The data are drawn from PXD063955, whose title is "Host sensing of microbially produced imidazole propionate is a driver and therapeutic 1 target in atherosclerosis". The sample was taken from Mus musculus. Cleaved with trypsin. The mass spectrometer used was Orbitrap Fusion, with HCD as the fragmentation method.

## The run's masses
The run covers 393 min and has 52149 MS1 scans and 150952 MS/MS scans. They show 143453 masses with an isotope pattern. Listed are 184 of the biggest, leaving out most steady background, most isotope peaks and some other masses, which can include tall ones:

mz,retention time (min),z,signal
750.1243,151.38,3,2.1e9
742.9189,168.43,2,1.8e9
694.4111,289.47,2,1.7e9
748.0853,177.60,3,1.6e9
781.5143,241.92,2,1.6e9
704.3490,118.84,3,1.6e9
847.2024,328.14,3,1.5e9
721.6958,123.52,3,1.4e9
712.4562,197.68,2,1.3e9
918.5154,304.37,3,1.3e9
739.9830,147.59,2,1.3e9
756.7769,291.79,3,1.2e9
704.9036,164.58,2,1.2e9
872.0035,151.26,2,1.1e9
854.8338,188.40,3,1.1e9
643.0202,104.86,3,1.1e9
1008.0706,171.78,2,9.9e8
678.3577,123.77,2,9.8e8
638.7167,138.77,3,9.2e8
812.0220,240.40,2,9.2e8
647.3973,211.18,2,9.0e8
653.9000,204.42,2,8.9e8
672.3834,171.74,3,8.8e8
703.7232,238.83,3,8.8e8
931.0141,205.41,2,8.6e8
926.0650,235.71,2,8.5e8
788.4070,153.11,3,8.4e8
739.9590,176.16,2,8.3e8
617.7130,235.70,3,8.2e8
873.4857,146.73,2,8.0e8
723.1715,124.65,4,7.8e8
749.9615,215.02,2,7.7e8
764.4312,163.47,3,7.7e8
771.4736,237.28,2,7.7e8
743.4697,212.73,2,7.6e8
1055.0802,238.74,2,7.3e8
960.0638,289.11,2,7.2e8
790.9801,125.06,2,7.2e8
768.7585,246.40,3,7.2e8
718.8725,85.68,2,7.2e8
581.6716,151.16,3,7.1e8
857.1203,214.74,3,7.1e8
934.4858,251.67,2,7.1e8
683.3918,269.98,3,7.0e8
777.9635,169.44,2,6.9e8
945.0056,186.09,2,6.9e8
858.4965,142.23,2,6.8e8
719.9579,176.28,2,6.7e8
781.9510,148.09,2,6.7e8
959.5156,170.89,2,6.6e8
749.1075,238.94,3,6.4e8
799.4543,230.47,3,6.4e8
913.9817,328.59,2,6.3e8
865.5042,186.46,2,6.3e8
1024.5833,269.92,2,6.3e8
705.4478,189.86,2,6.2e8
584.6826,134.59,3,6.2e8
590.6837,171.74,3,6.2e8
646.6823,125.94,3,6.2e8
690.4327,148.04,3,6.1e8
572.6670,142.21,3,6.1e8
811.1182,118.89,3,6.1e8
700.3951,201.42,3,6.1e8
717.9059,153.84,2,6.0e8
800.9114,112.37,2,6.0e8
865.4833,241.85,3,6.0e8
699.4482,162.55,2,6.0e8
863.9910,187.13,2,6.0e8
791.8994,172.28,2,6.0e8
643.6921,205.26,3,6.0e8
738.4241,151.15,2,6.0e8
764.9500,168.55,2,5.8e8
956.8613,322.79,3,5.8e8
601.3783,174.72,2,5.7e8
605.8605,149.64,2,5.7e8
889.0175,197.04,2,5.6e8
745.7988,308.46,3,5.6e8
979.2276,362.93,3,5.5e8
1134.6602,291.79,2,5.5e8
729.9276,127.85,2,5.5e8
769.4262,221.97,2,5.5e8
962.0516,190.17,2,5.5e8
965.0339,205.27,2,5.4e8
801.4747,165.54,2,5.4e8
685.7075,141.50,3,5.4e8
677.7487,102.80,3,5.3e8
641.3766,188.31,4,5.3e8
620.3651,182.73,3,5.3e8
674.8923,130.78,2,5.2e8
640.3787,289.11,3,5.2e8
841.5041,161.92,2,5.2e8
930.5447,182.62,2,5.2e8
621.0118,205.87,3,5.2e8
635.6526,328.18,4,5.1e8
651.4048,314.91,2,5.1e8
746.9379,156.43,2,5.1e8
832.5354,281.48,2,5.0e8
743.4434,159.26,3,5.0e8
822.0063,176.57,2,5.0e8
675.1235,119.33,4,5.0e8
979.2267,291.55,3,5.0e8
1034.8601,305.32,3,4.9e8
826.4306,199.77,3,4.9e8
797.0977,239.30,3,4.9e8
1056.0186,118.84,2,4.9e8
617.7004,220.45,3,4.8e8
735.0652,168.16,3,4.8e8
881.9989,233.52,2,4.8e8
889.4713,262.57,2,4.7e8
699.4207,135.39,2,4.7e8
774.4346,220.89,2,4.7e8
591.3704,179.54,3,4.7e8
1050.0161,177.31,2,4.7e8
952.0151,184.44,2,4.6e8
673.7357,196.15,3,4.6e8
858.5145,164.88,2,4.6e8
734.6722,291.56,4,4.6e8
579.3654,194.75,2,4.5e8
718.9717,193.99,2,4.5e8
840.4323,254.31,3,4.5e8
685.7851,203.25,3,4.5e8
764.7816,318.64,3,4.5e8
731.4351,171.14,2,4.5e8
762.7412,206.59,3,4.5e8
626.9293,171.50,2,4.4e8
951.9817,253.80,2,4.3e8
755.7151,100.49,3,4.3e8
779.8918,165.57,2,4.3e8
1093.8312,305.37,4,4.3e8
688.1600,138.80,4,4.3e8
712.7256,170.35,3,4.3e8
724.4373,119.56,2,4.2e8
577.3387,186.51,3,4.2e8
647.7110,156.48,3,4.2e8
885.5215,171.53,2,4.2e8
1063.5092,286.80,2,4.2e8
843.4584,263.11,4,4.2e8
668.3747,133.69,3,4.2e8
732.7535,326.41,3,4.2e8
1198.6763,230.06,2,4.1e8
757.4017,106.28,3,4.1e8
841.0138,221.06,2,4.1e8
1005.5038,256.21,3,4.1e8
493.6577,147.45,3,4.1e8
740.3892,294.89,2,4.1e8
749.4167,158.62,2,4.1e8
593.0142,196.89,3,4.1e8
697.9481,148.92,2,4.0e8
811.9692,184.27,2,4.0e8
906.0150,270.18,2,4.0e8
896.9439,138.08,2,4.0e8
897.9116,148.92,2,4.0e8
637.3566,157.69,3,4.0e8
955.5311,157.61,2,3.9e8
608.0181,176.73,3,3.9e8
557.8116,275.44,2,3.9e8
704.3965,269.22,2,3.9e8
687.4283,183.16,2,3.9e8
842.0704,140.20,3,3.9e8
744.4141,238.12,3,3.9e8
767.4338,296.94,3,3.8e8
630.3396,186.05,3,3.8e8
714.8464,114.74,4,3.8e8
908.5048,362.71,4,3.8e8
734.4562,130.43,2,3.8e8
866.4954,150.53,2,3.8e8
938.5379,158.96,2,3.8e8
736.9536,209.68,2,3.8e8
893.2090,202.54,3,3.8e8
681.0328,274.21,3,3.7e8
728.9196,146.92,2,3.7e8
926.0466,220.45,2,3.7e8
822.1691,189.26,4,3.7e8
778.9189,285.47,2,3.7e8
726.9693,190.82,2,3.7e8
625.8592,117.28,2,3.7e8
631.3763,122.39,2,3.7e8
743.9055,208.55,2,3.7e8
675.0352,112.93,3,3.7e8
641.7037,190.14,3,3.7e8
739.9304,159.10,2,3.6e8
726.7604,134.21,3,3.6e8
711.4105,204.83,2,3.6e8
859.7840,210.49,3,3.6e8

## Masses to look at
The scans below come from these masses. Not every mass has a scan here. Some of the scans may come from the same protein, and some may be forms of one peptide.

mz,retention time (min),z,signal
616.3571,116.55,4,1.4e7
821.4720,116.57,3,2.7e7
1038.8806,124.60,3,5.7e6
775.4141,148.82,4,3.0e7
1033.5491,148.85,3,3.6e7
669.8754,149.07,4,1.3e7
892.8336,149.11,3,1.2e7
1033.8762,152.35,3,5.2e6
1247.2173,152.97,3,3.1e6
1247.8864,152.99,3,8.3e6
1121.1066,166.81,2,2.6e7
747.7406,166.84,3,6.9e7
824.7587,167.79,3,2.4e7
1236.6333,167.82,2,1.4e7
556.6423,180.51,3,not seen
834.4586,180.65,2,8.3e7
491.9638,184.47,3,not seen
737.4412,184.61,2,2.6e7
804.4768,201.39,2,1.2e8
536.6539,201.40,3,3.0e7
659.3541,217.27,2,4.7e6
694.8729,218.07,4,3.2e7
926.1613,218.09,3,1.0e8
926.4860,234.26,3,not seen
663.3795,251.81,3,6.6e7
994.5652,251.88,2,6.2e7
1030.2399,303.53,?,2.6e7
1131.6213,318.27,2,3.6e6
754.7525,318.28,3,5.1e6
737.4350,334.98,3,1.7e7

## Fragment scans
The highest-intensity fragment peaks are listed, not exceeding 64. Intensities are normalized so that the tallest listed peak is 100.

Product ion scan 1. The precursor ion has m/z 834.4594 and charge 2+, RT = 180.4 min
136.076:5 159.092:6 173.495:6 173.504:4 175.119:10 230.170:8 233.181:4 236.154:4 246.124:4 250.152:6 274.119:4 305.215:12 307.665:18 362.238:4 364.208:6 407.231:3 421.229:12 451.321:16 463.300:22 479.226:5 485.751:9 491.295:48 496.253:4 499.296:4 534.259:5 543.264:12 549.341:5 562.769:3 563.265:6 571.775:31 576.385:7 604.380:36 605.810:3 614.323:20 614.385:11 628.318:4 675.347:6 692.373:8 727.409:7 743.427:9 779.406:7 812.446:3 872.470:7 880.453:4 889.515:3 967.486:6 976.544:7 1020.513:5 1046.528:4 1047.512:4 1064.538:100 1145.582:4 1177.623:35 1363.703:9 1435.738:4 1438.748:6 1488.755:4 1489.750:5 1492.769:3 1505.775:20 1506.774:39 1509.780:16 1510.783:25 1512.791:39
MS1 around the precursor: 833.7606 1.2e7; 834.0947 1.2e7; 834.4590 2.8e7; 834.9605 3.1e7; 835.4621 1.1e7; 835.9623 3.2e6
Fragment assignments:
1064.538,y10
491.295,b1
604.380,b2
1177.623,y11
463.300,a1
305.215,whole tag
175.119,y1
692.373,y6
576.385,a2
779.406,y7
976.544,b6
159.092,W immonium
967.486,y9
675.347,y6-NH3
136.076,Y immonium
479.226,y4-NH3
1047.512,y10-NH3
880.453,y8
1046.528,y10-H2O
496.253,y4
889.515,b5
Rank 1: [+304.2071]-WLPSTSPVTGYR [99%]
Likely co-fragmented peptide: [+304.2071]-GHDLNEDGLVSWEEYK[+304.2071] (3+, m/z 833.76): y1 451.321, b2 499.296, b3 614.323, y2 614.385, b4 727.409, y3 743.427, y4 872.470, y6 1145.582

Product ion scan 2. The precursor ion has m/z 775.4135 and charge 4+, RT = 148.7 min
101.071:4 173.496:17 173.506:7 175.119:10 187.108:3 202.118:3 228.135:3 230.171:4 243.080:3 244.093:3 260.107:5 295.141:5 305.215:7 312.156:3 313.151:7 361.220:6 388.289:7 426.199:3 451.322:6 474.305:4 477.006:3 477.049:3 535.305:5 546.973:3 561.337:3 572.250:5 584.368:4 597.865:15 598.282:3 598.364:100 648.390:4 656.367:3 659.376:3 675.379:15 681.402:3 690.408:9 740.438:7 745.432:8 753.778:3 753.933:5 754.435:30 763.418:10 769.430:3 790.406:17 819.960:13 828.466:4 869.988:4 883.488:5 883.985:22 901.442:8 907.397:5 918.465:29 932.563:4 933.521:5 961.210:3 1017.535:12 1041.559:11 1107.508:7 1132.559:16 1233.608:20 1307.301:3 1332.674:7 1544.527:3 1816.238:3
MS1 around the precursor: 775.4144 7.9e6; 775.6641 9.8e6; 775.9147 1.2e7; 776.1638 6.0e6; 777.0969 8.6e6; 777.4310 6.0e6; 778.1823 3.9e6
Fragment assignments:
598.364,b5(2+)
754.435,b8(2+)
918.465,y8
883.985,b10(2+)
1233.608,y11
790.406,y7
1132.559,y10
675.379,y6
819.960,b9(2+)
1017.535,y9
1041.559,b13(2+)
175.119,y1
763.418,b4
690.408,b7(2+)
745.432,b8-H2O(2+)
901.442,y8-NH3
305.215,whole tag
313.151,PSQ internal
1332.674,y12
361.220,y3
933.521,b11(2+)
572.250,PSQMQ internal
260.107,QM internal
535.305,b2
295.141,PSQ-H2O internal
474.305,y4
648.390,b3
101.071,Q immonium
561.337,y5
187.108,SV internal
681.402,b7-H2O(2+)
244.093,QD internal
228.135,QV internal
Rank 1: [+304.2071]-TEIDK[+304.2071]PSQMQVTDVQDNSISVR [99%]

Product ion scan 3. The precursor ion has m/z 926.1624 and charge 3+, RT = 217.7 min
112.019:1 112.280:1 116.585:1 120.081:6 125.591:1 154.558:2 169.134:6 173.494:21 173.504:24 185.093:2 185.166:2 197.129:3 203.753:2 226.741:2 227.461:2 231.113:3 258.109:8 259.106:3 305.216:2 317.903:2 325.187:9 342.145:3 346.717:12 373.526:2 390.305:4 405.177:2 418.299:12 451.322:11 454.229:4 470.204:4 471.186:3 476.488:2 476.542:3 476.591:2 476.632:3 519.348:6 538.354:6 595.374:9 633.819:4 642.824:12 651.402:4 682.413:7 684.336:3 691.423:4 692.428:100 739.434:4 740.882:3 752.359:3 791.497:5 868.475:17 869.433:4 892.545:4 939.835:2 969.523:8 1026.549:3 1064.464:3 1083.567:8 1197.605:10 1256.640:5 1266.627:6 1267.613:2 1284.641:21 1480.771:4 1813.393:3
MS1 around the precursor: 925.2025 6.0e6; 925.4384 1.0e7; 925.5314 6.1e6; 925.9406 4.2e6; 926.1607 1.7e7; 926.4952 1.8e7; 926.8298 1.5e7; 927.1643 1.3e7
Fragment assignments:
692.428,y4
1284.641,b10
868.475,b5
418.299,b1
346.717,y4(2+)
451.322,y1
1197.605,b9
325.187,PVQ internal
595.374,y3
969.523,b6
1083.567,b8
258.109,QE internal
682.413,b3
519.348,b2
1266.627,b10-H2O
120.081,F immonium
169.134,PV-CO internal
538.354,y2
791.497,y5
1256.640,a10
892.545,y6
454.229,PVQE internal
390.305,a1
739.434,b4
1480.771,b12
197.129,PV internal
1026.549,b7
259.106,GNS internal
1267.613,b10-NH3
185.093,SP internal
405.177,QEF internal
305.216,whole tag
Rank 1: [+304.2071]-ITYGETGGNSPVQEFTVPGSK[+304.2071] [99%]

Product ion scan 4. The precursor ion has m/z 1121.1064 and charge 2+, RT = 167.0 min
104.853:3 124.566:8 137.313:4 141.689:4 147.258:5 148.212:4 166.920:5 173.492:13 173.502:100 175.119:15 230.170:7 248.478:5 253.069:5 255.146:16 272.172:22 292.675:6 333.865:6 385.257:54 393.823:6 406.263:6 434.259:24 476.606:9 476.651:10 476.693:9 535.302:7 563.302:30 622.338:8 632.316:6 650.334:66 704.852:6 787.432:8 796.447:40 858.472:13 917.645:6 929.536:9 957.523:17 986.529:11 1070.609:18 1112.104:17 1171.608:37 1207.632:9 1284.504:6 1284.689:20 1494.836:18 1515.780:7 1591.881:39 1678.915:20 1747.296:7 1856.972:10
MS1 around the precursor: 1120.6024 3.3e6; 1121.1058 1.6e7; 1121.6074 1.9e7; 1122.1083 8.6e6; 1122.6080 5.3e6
Fragment assignments:
650.334,b3
385.257,y3
796.447,y15(2+)
1591.881,y15
1171.608,y11
563.302,b2
434.259,b1
272.172,y2
1284.689,y12
1678.915,y16
1494.836,y14
1070.609,b7
1112.104,precursor-H2O(2+)
957.523,b6
255.146,y2-NH3
175.119,y1
858.472,y8
986.529,y9
1856.972,b15
622.338,a3
787.432,y7
535.302,a2
406.263,a1
632.316,b3-H2O
Rank 1: [+304.2071]-EESPPLIGQQATVSDIPR [99%]

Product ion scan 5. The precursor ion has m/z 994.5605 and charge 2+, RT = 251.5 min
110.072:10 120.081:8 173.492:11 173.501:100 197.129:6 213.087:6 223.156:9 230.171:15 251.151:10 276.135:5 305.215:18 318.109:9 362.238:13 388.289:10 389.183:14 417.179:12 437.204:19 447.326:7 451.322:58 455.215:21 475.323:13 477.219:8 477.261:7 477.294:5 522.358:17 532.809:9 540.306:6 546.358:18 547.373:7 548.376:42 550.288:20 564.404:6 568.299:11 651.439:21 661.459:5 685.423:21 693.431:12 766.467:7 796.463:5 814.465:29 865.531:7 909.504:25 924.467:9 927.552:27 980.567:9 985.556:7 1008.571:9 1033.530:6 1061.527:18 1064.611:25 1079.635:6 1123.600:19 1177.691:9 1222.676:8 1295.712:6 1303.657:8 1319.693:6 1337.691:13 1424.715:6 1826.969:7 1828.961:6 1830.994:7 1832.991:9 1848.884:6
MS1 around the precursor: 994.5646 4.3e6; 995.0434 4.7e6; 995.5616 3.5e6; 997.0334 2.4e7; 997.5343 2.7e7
Fragment assignments:
451.322,y1
909.504,b6
651.439,y3
1123.600,b8
546.358,b3
305.215,whole tag
362.238,b1
1337.691,b10
475.323,b2
693.431,b4
1008.571,b7
980.567,y6
120.081,F immonium
1222.676,b9
547.373,y2-NH3
865.531,y5
447.326,a2
766.467,y4
985.556,precursor-H2O(2+)
1079.635,y7
564.404,y2
1319.693,b10-H2O
1295.712,y9
1424.715,b11
Rank 1: [+304.2071]-GLAFTDVDVDSIK[+304.2071] [99%]

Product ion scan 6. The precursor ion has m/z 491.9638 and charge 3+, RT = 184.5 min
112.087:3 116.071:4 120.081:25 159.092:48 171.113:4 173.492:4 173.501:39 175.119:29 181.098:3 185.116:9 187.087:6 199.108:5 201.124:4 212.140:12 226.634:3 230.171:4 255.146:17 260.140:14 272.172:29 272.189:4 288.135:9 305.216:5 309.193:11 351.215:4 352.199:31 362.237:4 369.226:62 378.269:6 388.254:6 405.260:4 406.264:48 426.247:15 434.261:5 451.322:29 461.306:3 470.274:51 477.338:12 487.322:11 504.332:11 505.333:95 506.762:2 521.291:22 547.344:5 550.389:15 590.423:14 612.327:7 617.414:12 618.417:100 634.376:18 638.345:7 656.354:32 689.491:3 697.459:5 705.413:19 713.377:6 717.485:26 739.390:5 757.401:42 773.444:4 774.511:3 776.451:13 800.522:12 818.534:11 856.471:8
Fragment assignments:
618.417,b3
505.333,b2
369.226,y3
470.274,y4
159.092,W immonium
406.264,b1
757.401,y6
656.354,y5
352.199,y3-NH3
272.172,y2
175.119,y1
717.485,b4
255.146,y2-NH3
260.140,TW-CO internal
590.423,a3
800.522,b5-H2O
477.338,a2
818.534,b5
487.322,b2-H2O
185.116,y3(2+)
288.135,TW internal
856.471,y7
638.345,y5-H2O
378.269,a1
199.108,TP internal
739.390,y6-H2O
305.216,whole tag
201.124,VT internal
171.113,TP-CO internal
351.215,y3-H2O
181.098,TP-H2O internal
112.087,R-NH3 immonium
689.491,a4
226.634,y4-H2O(2+)
Rank 1: [+304.2071]-TVLVTWTPPR [99%]

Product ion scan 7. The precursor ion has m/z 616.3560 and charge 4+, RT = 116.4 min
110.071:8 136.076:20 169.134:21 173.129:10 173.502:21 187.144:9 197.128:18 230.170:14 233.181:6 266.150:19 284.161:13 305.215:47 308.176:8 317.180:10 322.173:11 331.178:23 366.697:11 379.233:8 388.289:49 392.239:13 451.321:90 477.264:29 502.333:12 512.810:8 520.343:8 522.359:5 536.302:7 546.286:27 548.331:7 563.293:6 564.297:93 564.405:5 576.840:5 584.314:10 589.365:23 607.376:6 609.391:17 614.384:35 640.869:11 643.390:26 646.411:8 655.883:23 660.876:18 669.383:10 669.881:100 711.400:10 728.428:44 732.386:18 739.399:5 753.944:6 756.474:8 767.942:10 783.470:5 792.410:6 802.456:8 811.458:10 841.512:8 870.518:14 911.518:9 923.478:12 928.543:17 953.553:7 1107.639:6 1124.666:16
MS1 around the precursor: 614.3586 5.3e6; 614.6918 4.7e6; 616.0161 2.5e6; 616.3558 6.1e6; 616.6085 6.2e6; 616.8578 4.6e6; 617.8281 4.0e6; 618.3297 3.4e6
Fragment assignments:
669.881,b8(2+)
564.297,b3
451.321,y1
305.215,whole tag
728.428,y3
614.384,y2
477.264,b2
546.286,b3-H2O
589.365,SSK[+304.2071]-H2O internal
169.134,PV-CO internal
136.076,Y immonium
266.150,PVS-H2O internal
660.876,b8-H2O(2+)
197.128,PV internal
732.386,b5
928.543,y5
1124.666,y7
284.161,PVS internal
502.333,SK[+304.2071]-H2O internal
811.458,b11(2+)
711.400,y3-NH3
767.942,b10(2+)
911.518,y5-NH3
802.456,b11-H2O(2+)
520.343,SK[+304.2071] internal
841.512,y4
536.302,a3
1107.639,y7-NH3
607.376,SSK[+304.2071] internal
Rank 1: [+304.2071]-GDSPASSK[+304.2071]PVSINYK[+304.2071] [99%]

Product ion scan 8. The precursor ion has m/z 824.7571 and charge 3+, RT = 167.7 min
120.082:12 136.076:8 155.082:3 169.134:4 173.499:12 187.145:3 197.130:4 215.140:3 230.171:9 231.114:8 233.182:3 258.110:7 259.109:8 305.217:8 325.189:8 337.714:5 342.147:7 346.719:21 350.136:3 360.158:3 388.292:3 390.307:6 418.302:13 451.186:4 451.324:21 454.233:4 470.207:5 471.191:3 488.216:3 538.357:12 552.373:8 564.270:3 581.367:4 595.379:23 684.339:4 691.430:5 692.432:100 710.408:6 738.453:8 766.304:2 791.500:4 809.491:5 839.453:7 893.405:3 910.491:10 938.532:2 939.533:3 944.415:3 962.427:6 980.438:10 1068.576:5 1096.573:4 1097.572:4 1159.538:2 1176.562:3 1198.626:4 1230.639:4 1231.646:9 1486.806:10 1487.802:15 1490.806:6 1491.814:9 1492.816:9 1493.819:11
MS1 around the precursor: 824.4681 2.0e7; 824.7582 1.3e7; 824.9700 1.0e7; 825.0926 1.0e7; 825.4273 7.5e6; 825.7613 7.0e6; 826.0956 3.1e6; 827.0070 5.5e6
Relative to scan 3, this peptide measures about 304.22 Da lighter. The peaks in common include scan 3's y1, y2, y3, y4, y4(2+) and y5. Moved by the same mass: scan 3's b5 to 564.270, b9 to 893.405, b10 to 980.438, b12 to 1176.562.
Fragment assignments:
692.432,y4
595.379,y3
346.719,y4(2+)
451.324,y1
538.357,y2
120.082,F immonium
980.438,b10
305.217,whole tag
325.189,PVQ internal
136.076,Y immonium
258.110,QE internal
962.427,b10-H2O
337.714,y4-H2O(2+)
197.130,b2-H2O
791.500,y5
454.233,PVQE internal
451.186,TYGE internal
1176.562,b12
187.145,a2
155.082,PG internal
350.136,YGE internal
215.140,b2
893.405,b9
564.270,b5
1159.538,b12-NH3
Rank 1: ITYGETGGNSPVQEFTVPGSK[+304.2071] [99%]

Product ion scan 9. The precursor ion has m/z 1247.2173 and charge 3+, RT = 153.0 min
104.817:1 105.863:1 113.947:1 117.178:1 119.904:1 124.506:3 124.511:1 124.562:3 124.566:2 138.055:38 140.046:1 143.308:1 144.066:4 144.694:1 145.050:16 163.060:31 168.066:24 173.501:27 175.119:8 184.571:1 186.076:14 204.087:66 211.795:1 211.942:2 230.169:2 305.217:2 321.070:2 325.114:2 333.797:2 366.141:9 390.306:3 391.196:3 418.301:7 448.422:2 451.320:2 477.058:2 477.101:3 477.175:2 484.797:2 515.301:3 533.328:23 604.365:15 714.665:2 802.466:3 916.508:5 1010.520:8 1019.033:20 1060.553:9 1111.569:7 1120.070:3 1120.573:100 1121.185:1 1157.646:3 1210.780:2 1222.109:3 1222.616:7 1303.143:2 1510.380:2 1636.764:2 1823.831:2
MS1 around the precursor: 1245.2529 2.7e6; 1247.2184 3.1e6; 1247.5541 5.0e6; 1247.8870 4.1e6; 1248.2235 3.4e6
Fragment assignments:
1120.573,Y1(2+)
204.087,oxonium HexNAc
138.055,oxonium HexNAc fragment
168.066,oxonium HexNAc-2H2O
533.328,b2
1019.033,Y0(2+)
604.365,b3
186.076,oxonium HexNAc-H2O
366.141,oxonium HexHexNAc
175.119,y1
1222.616,Y2(2+) iso1
418.301,b1
916.508,b6
144.066,oxonium HexNAc fragment
391.196,y3
1222.109,Y2(2+)
390.306,a1
802.466,b5
1157.646,b8
1303.143,Y3(2+)
305.217,whole tag
Rank 1: [+304.2071]-LDAPTNLQFVN[+1702.5813]ETDR [90%]

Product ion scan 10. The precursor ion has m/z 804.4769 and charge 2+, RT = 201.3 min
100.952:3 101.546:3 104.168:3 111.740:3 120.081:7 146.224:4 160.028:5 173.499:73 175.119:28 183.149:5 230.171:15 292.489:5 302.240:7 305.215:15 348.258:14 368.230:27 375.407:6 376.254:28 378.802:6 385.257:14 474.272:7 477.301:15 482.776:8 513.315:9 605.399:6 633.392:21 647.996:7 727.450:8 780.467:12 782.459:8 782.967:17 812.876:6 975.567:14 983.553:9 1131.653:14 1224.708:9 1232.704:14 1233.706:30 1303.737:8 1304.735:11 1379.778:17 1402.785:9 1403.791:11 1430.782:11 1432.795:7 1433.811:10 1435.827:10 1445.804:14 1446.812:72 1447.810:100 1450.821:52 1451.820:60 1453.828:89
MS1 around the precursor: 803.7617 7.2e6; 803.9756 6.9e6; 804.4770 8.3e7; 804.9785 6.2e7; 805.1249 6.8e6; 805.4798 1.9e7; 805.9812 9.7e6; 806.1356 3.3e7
Fragment assignments:
376.254,b1
175.119,y1
368.230,y3-NH3
633.392,b4
477.301,b2
305.215,whole tag
385.257,y3
1131.653,y10
348.258,a1
975.567,y8
1232.704,y11
780.467,b5
1304.735,b10-NH3 iso1
513.315,y4
727.450,y6
1303.737,b10-NH3
120.081,F immonium
605.399,a4
Rank 1: [+304.2071]-ATGVFTTLQPLR [99%]

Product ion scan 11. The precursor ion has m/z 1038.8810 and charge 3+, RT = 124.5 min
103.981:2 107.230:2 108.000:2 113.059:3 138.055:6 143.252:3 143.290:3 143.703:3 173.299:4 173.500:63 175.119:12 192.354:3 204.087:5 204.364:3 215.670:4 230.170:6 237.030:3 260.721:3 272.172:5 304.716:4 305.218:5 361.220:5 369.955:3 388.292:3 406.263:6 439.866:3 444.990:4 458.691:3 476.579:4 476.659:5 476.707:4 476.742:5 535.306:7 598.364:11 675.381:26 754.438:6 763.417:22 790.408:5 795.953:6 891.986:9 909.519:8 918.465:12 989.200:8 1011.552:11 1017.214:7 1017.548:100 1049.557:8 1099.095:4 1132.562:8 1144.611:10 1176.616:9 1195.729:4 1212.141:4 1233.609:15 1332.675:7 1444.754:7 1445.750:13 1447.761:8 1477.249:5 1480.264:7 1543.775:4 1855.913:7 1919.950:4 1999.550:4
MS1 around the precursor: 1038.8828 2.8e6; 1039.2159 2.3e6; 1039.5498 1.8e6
Relative to scan 2, the neutral mass is about 16.00 Da heavier. Shared peaks include scan 2's y1, y3, y6, y7, y8, y10, y11 and y12. Moved by the same mass, divided by the ion's charge: that scan's b10(2+) to 891.986, b13(2+) to 1049.557.
Fragment assignments:
1017.548,precursor-CH4SO(3+)
675.381,y6
763.417,b4
1233.609,y11
918.465,y8
175.119,y1
598.364,b5(2+)
1144.611,y18-CH4SO(2+)
891.986,b10(2+)
1176.616,y18(2+)
1132.562,y10
1049.557,b13(2+)
535.306,b2
1332.675,y12
1855.913,y17-CH4SO
406.263,b1
754.438,b8(2+)
790.408,y7
305.218,whole tag
361.220,y3
1543.775,y14-CH4SO
1099.095,b14(2+)
1195.729,b5
Rank 1: [+304.2071]-TEIDK[+304.2071]PSQM[+15.9949]QVTDVQDNSISVR [99%]

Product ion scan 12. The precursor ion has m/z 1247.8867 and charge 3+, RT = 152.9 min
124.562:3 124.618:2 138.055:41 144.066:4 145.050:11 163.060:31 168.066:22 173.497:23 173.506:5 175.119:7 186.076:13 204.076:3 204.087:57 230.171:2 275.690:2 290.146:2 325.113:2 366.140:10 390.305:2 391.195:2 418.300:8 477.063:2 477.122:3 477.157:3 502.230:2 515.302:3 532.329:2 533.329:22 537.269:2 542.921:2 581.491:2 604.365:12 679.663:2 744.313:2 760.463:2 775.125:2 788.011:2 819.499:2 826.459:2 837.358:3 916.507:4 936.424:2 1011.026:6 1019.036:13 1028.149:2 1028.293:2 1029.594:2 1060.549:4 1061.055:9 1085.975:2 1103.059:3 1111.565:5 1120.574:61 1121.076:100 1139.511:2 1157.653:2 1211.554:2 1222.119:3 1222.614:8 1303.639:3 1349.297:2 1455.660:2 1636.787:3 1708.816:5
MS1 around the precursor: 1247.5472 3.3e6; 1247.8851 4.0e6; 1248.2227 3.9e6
Fragment assignments:
1121.076,Y1(2+) iso1
1120.574,Y1(2+)
204.087,oxonium HexNAc
138.055,oxonium HexNAc fragment
168.066,oxonium HexNAc-2H2O
533.329,b2
186.076,oxonium HexNAc-H2O
1019.036,Y0(2+)
604.365,b3
366.140,oxonium HexHexNAc
1222.614,Y2(2+) iso1
418.300,b1
175.119,y1
916.507,b6
144.066,oxonium HexNAc fragment
1222.119,Y2(2+)
1157.653,b8
391.195,y3
1029.594,b7
502.230,y4-H2O
390.305,a1
290.146,y2
Rank 1: [+304.2071]-LDAPTNLQFVN[+1702.5813]ETDR selected as M+2 [90%]

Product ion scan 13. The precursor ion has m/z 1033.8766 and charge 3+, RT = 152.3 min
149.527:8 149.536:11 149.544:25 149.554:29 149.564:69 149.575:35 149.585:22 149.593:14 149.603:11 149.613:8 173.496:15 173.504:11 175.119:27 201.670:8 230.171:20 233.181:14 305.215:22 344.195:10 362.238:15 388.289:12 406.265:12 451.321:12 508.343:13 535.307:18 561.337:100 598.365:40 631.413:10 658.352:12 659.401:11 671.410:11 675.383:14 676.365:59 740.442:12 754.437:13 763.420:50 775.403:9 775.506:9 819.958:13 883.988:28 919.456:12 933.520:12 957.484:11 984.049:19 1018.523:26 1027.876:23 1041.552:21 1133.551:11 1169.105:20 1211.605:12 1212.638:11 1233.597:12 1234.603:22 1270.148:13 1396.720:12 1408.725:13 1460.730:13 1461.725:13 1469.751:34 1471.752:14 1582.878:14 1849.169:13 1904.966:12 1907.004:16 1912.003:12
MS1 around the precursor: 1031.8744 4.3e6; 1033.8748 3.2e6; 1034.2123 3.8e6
Compared with scan 2, the neutral mass is about 0.98 Da heavier. Shared peaks include that scan's b5(2+), b8(2+), b9(2+), b10(2+), b11(2+), b13(2+), y1 and y5. Shifted by that mass: that scan's y6 to 676.365, y8 to 919.456, y9 to 1018.523, y10 to 1133.551, y11 to 1234.603.
Fragment assignments:
561.337,y5
676.365,y6
763.420,b4
598.365,b5(2+)
883.988,b10(2+)
175.119,y1
1018.523,y9
1027.876,precursor-H2O(3+)
305.215,whole tag
1234.603,y11
1041.552,b13(2+)
1169.105,y18(2+)
984.049,b12(2+)
535.307,b2
819.958,b9(2+)
1461.725,y13
754.437,b8(2+)
1270.148,b17(2+)
919.456,y8
933.520,b11(2+)
658.352,y6-H2O
406.265,b1
1133.551,y10
1212.638,b16(2+)
344.195,y3-NH3
Rank 1: [+304.2071]-TEIDK[+304.2071]PSQMQVTDVQDN[+0.9840]SISVR [98%]

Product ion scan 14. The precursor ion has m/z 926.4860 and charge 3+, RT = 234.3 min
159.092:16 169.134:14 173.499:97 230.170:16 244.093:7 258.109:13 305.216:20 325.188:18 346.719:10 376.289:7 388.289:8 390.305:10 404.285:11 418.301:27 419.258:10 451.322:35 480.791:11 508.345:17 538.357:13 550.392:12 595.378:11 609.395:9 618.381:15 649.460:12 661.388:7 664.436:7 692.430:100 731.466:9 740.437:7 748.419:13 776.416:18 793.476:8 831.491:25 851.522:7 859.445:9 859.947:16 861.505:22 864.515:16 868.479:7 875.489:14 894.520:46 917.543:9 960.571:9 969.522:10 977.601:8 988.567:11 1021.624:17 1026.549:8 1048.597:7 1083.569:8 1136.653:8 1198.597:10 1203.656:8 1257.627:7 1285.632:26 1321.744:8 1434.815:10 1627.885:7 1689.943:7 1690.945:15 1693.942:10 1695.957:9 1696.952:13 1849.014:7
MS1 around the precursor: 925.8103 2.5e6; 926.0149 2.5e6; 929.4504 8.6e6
Compared with scan 3, the neutral mass is about 0.97 Da heavier. Shared peaks include scan 3's b6, b7, b8, y1, y2, y3, y4 and y4(2+). Shifted by that mass: that scan's b9 to 1198.597, b10 to 1285.632.
Fragment assignments:
692.430,y4
451.322,y1
418.301,b1
1285.632,b10
305.216,whole tag
325.188,PVQ internal
538.357,y2
595.378,y3
346.719,y4(2+)
969.522,b6
390.305,a1
1198.597,b9
1083.569,b8
1026.549,b7
868.479,b5
Rank 1: [+304.2071]-ITYGETGGN[+0.9840]SPVQEFTVPGSK[+304.2071] [98%]

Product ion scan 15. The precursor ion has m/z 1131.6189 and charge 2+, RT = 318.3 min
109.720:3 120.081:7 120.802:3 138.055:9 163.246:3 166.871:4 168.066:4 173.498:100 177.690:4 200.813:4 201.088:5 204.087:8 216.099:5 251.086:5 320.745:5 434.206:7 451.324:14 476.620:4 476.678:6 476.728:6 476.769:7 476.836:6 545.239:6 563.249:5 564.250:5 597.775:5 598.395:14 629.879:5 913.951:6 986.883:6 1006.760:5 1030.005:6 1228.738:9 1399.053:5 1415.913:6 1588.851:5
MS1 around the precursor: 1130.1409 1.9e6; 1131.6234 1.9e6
Fragment assignments:
598.395,y2
451.324,y1
1228.738,y8
120.081,F immonium
434.206,b4
545.239,b5-H2O
216.099,b2
563.249,b5
Rank 1: NTFAEITGLSPGVTYLFK[+304.2071] [90%]

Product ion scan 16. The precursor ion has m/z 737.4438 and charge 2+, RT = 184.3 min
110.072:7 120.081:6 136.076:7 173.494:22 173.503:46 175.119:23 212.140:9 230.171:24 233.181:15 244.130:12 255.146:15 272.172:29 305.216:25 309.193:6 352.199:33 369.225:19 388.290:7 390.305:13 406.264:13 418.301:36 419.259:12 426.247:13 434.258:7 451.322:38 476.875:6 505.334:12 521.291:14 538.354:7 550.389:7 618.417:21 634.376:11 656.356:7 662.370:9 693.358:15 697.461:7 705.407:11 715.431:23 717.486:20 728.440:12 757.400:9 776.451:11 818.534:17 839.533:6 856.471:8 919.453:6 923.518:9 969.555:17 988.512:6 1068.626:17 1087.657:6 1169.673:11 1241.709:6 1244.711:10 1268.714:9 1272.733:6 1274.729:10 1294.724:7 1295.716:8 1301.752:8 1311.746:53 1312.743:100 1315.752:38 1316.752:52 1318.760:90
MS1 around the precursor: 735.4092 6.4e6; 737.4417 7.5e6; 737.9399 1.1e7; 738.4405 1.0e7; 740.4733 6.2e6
The same neutral mass as scan 6, at another charge and at about the same time. Shared peaks include that scan's b4, b5, y1, y2, y3, y5, y6 and y7.
Fragment assignments:
352.199,y3-NH3
272.172,y2
305.216,whole tag
175.119,y1
618.417,b3
717.486,b4
369.225,y3
1068.626,y9
969.555,y8
818.534,b5
255.146,y2-NH3
406.264,b1
728.440,precursor-H2O(2+)
505.334,b2
757.400,y6
856.471,y7
656.356,y5
1087.657,b7-H2O
Rank 1: [+304.2071]-TVLVTWTPPR [99%]

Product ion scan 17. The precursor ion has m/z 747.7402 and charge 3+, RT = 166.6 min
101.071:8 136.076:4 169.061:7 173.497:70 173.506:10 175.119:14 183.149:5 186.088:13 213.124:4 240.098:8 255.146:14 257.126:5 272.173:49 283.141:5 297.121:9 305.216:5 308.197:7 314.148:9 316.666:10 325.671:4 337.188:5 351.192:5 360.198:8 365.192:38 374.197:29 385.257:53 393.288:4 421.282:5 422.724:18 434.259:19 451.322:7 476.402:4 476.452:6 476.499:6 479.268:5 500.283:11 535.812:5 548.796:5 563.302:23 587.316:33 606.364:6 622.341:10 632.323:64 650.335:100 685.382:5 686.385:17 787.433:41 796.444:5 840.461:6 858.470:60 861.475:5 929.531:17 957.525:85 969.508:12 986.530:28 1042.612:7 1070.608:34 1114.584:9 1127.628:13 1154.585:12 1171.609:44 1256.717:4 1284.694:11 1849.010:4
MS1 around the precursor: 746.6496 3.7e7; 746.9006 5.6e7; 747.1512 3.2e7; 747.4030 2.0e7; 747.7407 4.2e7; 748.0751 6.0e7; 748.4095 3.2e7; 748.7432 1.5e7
The same neutral mass as scan 4, at another charge and at about the same time. Recurring here: that scan's y2, y3, y7, y8, y9, y11, y12 and y15(2+).
Fragment assignments:
650.335,b3
957.525,b6
632.323,b3-H2O
858.470,y8
385.257,y3
272.173,y2
1171.609,y11
787.433,y7
1070.608,b7
587.316,y5
986.530,y9
563.302,b2
434.259,b1
686.385,y6
929.531,a6
175.119,y1
255.146,y2-NH3
186.088,GQ internal
1127.628,b8
969.508,y9-NH3
1154.585,y11-NH3
1284.694,y12
500.283,y4
622.341,a3
314.148,GQQ internal
1114.584,y10
101.071,Q immonium
1042.612,a7
308.197,PPL internal
840.461,y8-H2O
606.364,PPLIGQ internal
305.216,whole tag
548.796,y10-H2O(2+)
796.444,y15(2+)
257.126,QQ internal
421.282,PPLI internal
Rank 1: [+304.2071]-EESPPLIGQQATVSDIPR [99%]

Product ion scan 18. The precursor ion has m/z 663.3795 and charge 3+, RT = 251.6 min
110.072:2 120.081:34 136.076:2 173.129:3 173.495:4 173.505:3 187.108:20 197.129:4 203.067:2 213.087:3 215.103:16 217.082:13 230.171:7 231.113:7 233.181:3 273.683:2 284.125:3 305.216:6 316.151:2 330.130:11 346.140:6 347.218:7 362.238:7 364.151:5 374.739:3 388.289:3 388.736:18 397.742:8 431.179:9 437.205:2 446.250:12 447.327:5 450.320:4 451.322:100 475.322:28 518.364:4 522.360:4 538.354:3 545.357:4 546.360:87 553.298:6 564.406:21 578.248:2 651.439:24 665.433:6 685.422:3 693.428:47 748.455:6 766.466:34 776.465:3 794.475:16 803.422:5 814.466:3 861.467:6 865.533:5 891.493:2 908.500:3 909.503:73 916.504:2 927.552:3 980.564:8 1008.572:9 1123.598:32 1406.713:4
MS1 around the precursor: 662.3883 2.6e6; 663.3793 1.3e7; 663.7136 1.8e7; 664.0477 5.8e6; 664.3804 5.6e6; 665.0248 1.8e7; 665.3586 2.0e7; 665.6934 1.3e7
Same neutral mass as scan 5, at another charge and at about the same time. Shared peaks include that scan's b7, b8, y1, y2, y3, y4, y5 and y6.
Fragment assignments:
451.322,y1
546.360,b3
909.503,b6
693.428,b4
120.081,F immonium
766.466,y4
1123.598,b8
475.322,b2
651.439,y3
564.406,y2
187.108,DV-CO internal
215.103,DV internal
794.475,b5
217.082,TD internal
330.130,DVD internal
431.179,TDVD internal
1008.572,b7
980.564,y6
362.238,b1
346.140,FTD-H2O internal
665.433,a4
305.216,whole tag
748.455,y4-H2O
364.151,FTD internal
865.533,y5
447.327,a2
518.364,a3
1406.713,b11-H2O
776.465,b5-H2O
203.067,DS internal
316.151,TDV internal
891.493,b6-H2O
Rank 1: [+304.2071]-GLAFTDVDVDSIK[+304.2071] [99%]

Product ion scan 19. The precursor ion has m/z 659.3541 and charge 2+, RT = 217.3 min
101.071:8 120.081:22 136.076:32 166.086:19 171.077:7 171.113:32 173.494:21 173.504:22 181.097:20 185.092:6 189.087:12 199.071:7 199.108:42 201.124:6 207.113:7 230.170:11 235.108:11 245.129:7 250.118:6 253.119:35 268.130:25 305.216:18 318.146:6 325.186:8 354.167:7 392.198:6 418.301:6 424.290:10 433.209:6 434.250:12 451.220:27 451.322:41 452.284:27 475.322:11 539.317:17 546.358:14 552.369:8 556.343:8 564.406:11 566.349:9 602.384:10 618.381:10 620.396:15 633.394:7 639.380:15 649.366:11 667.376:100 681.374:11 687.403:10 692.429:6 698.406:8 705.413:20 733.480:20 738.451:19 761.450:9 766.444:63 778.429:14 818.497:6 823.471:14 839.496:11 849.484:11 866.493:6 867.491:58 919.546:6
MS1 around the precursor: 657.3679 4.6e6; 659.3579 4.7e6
Fragment assignments:
667.376,b3
766.444,b4
867.491,b5
199.108,TP internal
253.119,y2
171.113,TP-CO internal
452.284,b1
451.220,y4
120.081,F immonium
181.097,TP-H2O internal
738.451,a4
166.086,y1
305.216,whole tag
539.317,b2
639.380,a3
189.087,TS internal
849.484,b5-H2O
649.366,b3-H2O
235.108,y2-H2O
839.496,a5
424.290,a1
101.071,Q immonium
354.167,y3
171.077,TS-H2O internal
433.209,y4-H2O
201.124,VT internal
Rank 1: [+304.2071]-FSQVTPTSF [99%]

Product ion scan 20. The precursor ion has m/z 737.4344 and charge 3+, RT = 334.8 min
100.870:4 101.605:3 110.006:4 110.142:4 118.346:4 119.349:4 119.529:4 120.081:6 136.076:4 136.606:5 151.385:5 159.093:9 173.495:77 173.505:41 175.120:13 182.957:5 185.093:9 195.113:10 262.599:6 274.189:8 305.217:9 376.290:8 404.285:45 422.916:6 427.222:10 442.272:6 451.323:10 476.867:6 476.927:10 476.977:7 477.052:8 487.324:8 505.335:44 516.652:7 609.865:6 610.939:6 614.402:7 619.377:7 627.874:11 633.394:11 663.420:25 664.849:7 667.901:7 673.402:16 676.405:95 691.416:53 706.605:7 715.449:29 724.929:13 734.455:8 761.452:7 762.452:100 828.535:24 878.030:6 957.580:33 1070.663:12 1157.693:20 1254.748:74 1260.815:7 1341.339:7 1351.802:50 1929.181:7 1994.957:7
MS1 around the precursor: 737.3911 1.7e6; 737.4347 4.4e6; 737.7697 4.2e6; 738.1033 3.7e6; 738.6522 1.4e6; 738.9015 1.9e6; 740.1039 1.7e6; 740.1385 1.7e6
Fragment assignments:
762.452,b4
676.405,y12(2+)
1254.748,y11
691.416,b3
1351.802,y12
404.285,b1
505.335,b2
957.580,y8
715.449,y6
663.420,a3
828.535,y7
1157.693,y10
673.402,b3-H2O
724.929,y13(2+)
175.120,y1
1070.663,y9
627.874,y11(2+)
195.113,PP internal
427.222,PSIE internal
159.093,W immonium
305.217,whole tag
185.093,PS internal
487.324,b2-H2O
734.455,a4
376.290,a1
274.189,y2
614.402,y5
442.272,LTNL internal
Rank 1: [+304.2071]-VTWAPPPSIELTNLLVR [99%]

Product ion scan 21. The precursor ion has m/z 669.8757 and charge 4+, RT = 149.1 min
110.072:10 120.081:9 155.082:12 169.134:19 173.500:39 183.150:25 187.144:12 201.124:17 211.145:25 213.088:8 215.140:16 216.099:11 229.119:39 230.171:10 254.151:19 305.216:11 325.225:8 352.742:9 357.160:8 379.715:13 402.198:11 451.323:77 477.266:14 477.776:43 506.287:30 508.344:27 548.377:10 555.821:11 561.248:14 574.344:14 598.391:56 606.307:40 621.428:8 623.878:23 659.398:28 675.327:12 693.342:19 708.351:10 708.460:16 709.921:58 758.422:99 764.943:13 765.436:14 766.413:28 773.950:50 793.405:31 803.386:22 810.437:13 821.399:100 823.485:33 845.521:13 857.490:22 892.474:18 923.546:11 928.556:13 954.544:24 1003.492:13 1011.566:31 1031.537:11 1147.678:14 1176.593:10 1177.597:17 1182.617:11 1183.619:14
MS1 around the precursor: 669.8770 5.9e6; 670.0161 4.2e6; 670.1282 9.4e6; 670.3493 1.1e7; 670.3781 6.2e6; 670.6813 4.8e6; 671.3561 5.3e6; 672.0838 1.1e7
Fragment assignments:
821.399,b5
451.323,y1
709.921,y10(2+)
773.950,y11(2+)
606.307,b3
823.485,y12(2+)
793.405,a5
659.398,y9(2+)
623.878,y8(2+)
803.386,b5-H2O
693.342,b4
765.436,y11-NH3(2+)
574.344,y7(2+)
477.266,b2
1147.678,y7
928.556,y14(2+)
764.943,y11-H2O(2+)
675.327,b4-H2O
1031.537,b7
305.216,whole tag
548.377,y2
352.742,y3(2+)
Rank 1: [+304.2071]-N[+0.9840]GESQPLVQTAVTNIDRPK[+304.2071] [98%]

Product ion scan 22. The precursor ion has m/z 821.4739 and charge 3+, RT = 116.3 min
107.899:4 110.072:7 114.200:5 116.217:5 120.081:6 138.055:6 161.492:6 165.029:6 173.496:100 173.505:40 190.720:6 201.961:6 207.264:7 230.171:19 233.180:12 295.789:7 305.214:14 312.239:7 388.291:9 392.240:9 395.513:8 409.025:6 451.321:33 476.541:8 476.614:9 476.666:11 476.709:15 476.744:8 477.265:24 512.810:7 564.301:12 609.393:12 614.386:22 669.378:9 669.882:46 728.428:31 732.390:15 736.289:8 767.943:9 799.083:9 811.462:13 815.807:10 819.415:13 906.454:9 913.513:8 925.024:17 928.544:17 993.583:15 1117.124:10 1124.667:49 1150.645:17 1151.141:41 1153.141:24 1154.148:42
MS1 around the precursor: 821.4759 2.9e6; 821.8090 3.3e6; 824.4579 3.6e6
The same neutral mass as scan 7, in a different charge state and at about the same time. The peaks in common include that scan's b8(2+), b10(2+), b11(2+), y1, y2, y3, y5 and y7.
Fragment assignments:
1124.667,y7
669.882,b8(2+)
451.321,y1
728.428,y3
477.265,b2
614.386,y2
925.024,b13(2+)
928.544,y5
732.390,b5
993.583,y13(2+)
305.214,whole tag
811.462,b11(2+)
819.415,b6
564.301,b3
815.807,precursor-NH3(3+)
906.454,b7
767.943,b10(2+)
Rank 1: [+304.2071]-GDSPASSK[+304.2071]PVSINYK[+304.2071] [99%]

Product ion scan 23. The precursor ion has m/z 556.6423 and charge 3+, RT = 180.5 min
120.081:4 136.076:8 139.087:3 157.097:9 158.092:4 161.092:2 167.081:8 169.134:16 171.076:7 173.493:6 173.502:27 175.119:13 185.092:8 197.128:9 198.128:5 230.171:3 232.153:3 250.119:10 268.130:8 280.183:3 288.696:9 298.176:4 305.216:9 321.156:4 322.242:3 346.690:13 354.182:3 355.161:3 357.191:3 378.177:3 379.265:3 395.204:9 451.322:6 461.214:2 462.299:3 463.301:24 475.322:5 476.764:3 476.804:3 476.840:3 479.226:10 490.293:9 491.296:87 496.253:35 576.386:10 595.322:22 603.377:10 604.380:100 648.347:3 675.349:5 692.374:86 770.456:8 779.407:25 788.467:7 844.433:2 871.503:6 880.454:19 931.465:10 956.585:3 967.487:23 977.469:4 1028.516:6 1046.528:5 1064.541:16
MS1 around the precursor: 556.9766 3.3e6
Same neutral mass as scan 1, at another charge and at about the same time. Recurring here: scan 1's b2, y1, y4, y6, y7, y8, y9 and y10.
Fragment assignments:
604.380,b2
491.296,b1
692.374,y6
496.253,y4
779.407,y7
463.301,a1
967.487,y9
595.322,y5
880.454,y8
1064.541,y10
169.134,PV-CO internal
346.690,y6(2+)
175.119,y1
576.386,a2
479.226,y4-NH3
395.204,y3
157.097,PS-CO internal
197.128,PV internal
305.216,whole tag
185.092,PS internal
167.081,PS-H2O internal
770.456,b4-H2O
136.076,Y immonium
788.467,b4
871.503,b5-H2O
675.349,y6-NH3
1046.528,y10-H2O
321.156,y2-NH3
158.092,y1-NH3
298.176,LPS internal
378.177,y3-NH3
Rank 1: [+304.2071]-WLPSTSPVTGYR [99%]

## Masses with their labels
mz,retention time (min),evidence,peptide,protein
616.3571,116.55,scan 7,[+304.2071]-GDSPASSK[+304.2071]PVSINYK[+304.2071],Fn1
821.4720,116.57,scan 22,[+304.2071]-GDSPASSK[+304.2071]PVSINYK[+304.2071],Fn1
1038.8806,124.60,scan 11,[+304.2071]-TEIDK[+304.2071]PSQM[+15.9949]QVTDVQDNSISVR,Fn1
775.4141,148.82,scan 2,[+304.2071]-TEIDK[+304.2071]PSQMQVTDVQDNSISVR,Fn1
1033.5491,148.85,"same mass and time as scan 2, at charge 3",[+304.2071]-TEIDK[+304.2071]PSQMQVTDVQDNSISVR,Fn1
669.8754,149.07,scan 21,[+304.2071]-N[+0.9840]GESQPLVQTAVTNIDRPK[+304.2071],Fn1
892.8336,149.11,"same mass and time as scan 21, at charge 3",[+304.2071]-N[+0.9840]GESQPLVQTAVTNIDRPK[+304.2071],Fn1
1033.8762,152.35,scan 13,[+304.2071]-TEIDK[+304.2071]PSQMQVTDVQDN[+0.9840]SISVR,Fn1
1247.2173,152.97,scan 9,[+304.2071]-LDAPTNLQFVN[+1702.5813]ETDR,Fn1
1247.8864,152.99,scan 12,[+304.2071]-LDAPTNLQFVN[+1702.5813]ETDR selected as M+2,Fn1
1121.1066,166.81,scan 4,[+304.2071]-EESPPLIGQQATVSDIPR,Fn1
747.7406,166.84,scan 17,[+304.2071]-EESPPLIGQQATVSDIPR,Fn1
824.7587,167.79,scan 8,ITYGETGGNSPVQEFTVPGSK[+304.2071],Fn1
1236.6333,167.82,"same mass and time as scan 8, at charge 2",ITYGETGGNSPVQEFTVPGSK[+304.2071],Fn1
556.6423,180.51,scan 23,[+304.2071]-WLPSTSPVTGYR,Fn1
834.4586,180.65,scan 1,[+304.2071]-WLPSTSPVTGYR,Fn1
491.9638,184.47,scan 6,[+304.2071]-TVLVTWTPPR,Fn1
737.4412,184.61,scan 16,[+304.2071]-TVLVTWTPPR,Fn1
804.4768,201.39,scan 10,[+304.2071]-ATGVFTTLQPLR,Fn1
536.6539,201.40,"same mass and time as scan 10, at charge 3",[+304.2071]-ATGVFTTLQPLR,Fn1
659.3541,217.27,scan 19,[+304.2071]-FSQVTPTSF,Fn1
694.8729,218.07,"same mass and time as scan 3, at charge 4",[+304.2071]-ITYGETGGNSPVQEFTVPGSK[+304.2071],Fn1
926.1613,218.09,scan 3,[+304.2071]-ITYGETGGNSPVQEFTVPGSK[+304.2071],Fn1
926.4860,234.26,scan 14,[+304.2071]-ITYGETGGN[+0.9840]SPVQEFTVPGSK[+304.2071],Fn1
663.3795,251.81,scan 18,[+304.2071]-GLAFTDVDVDSIK[+304.2071],Fn1
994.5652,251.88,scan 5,[+304.2071]-GLAFTDVDVDSIK[+304.2071],Fn1
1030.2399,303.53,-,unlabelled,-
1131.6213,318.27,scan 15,NTFAEITGLSPGVTYLFK[+304.2071],Fn1
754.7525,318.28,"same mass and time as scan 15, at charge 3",NTFAEITGLSPGVTYLFK[+304.2071],Fn1
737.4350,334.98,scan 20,[+304.2071]-VTWAPPPSIELTNLLVR,Fn1

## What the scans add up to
- Scans 1, 2, 3, 4, 5, 6, 7, 8, 9, 10, 11, 12, 13, 14, 15, 16, 17, 18, 19, 20, 21, 22 and 23: 13 peptides of Fibronectin (Fn1, P11276). These scans cover residues 958-975, 996-1020, 1077-1088, 1375-1391, 1525-1542, 1570-1590, 1615-1663, 1708-1739 and 1820-1828 of its 2477 residues.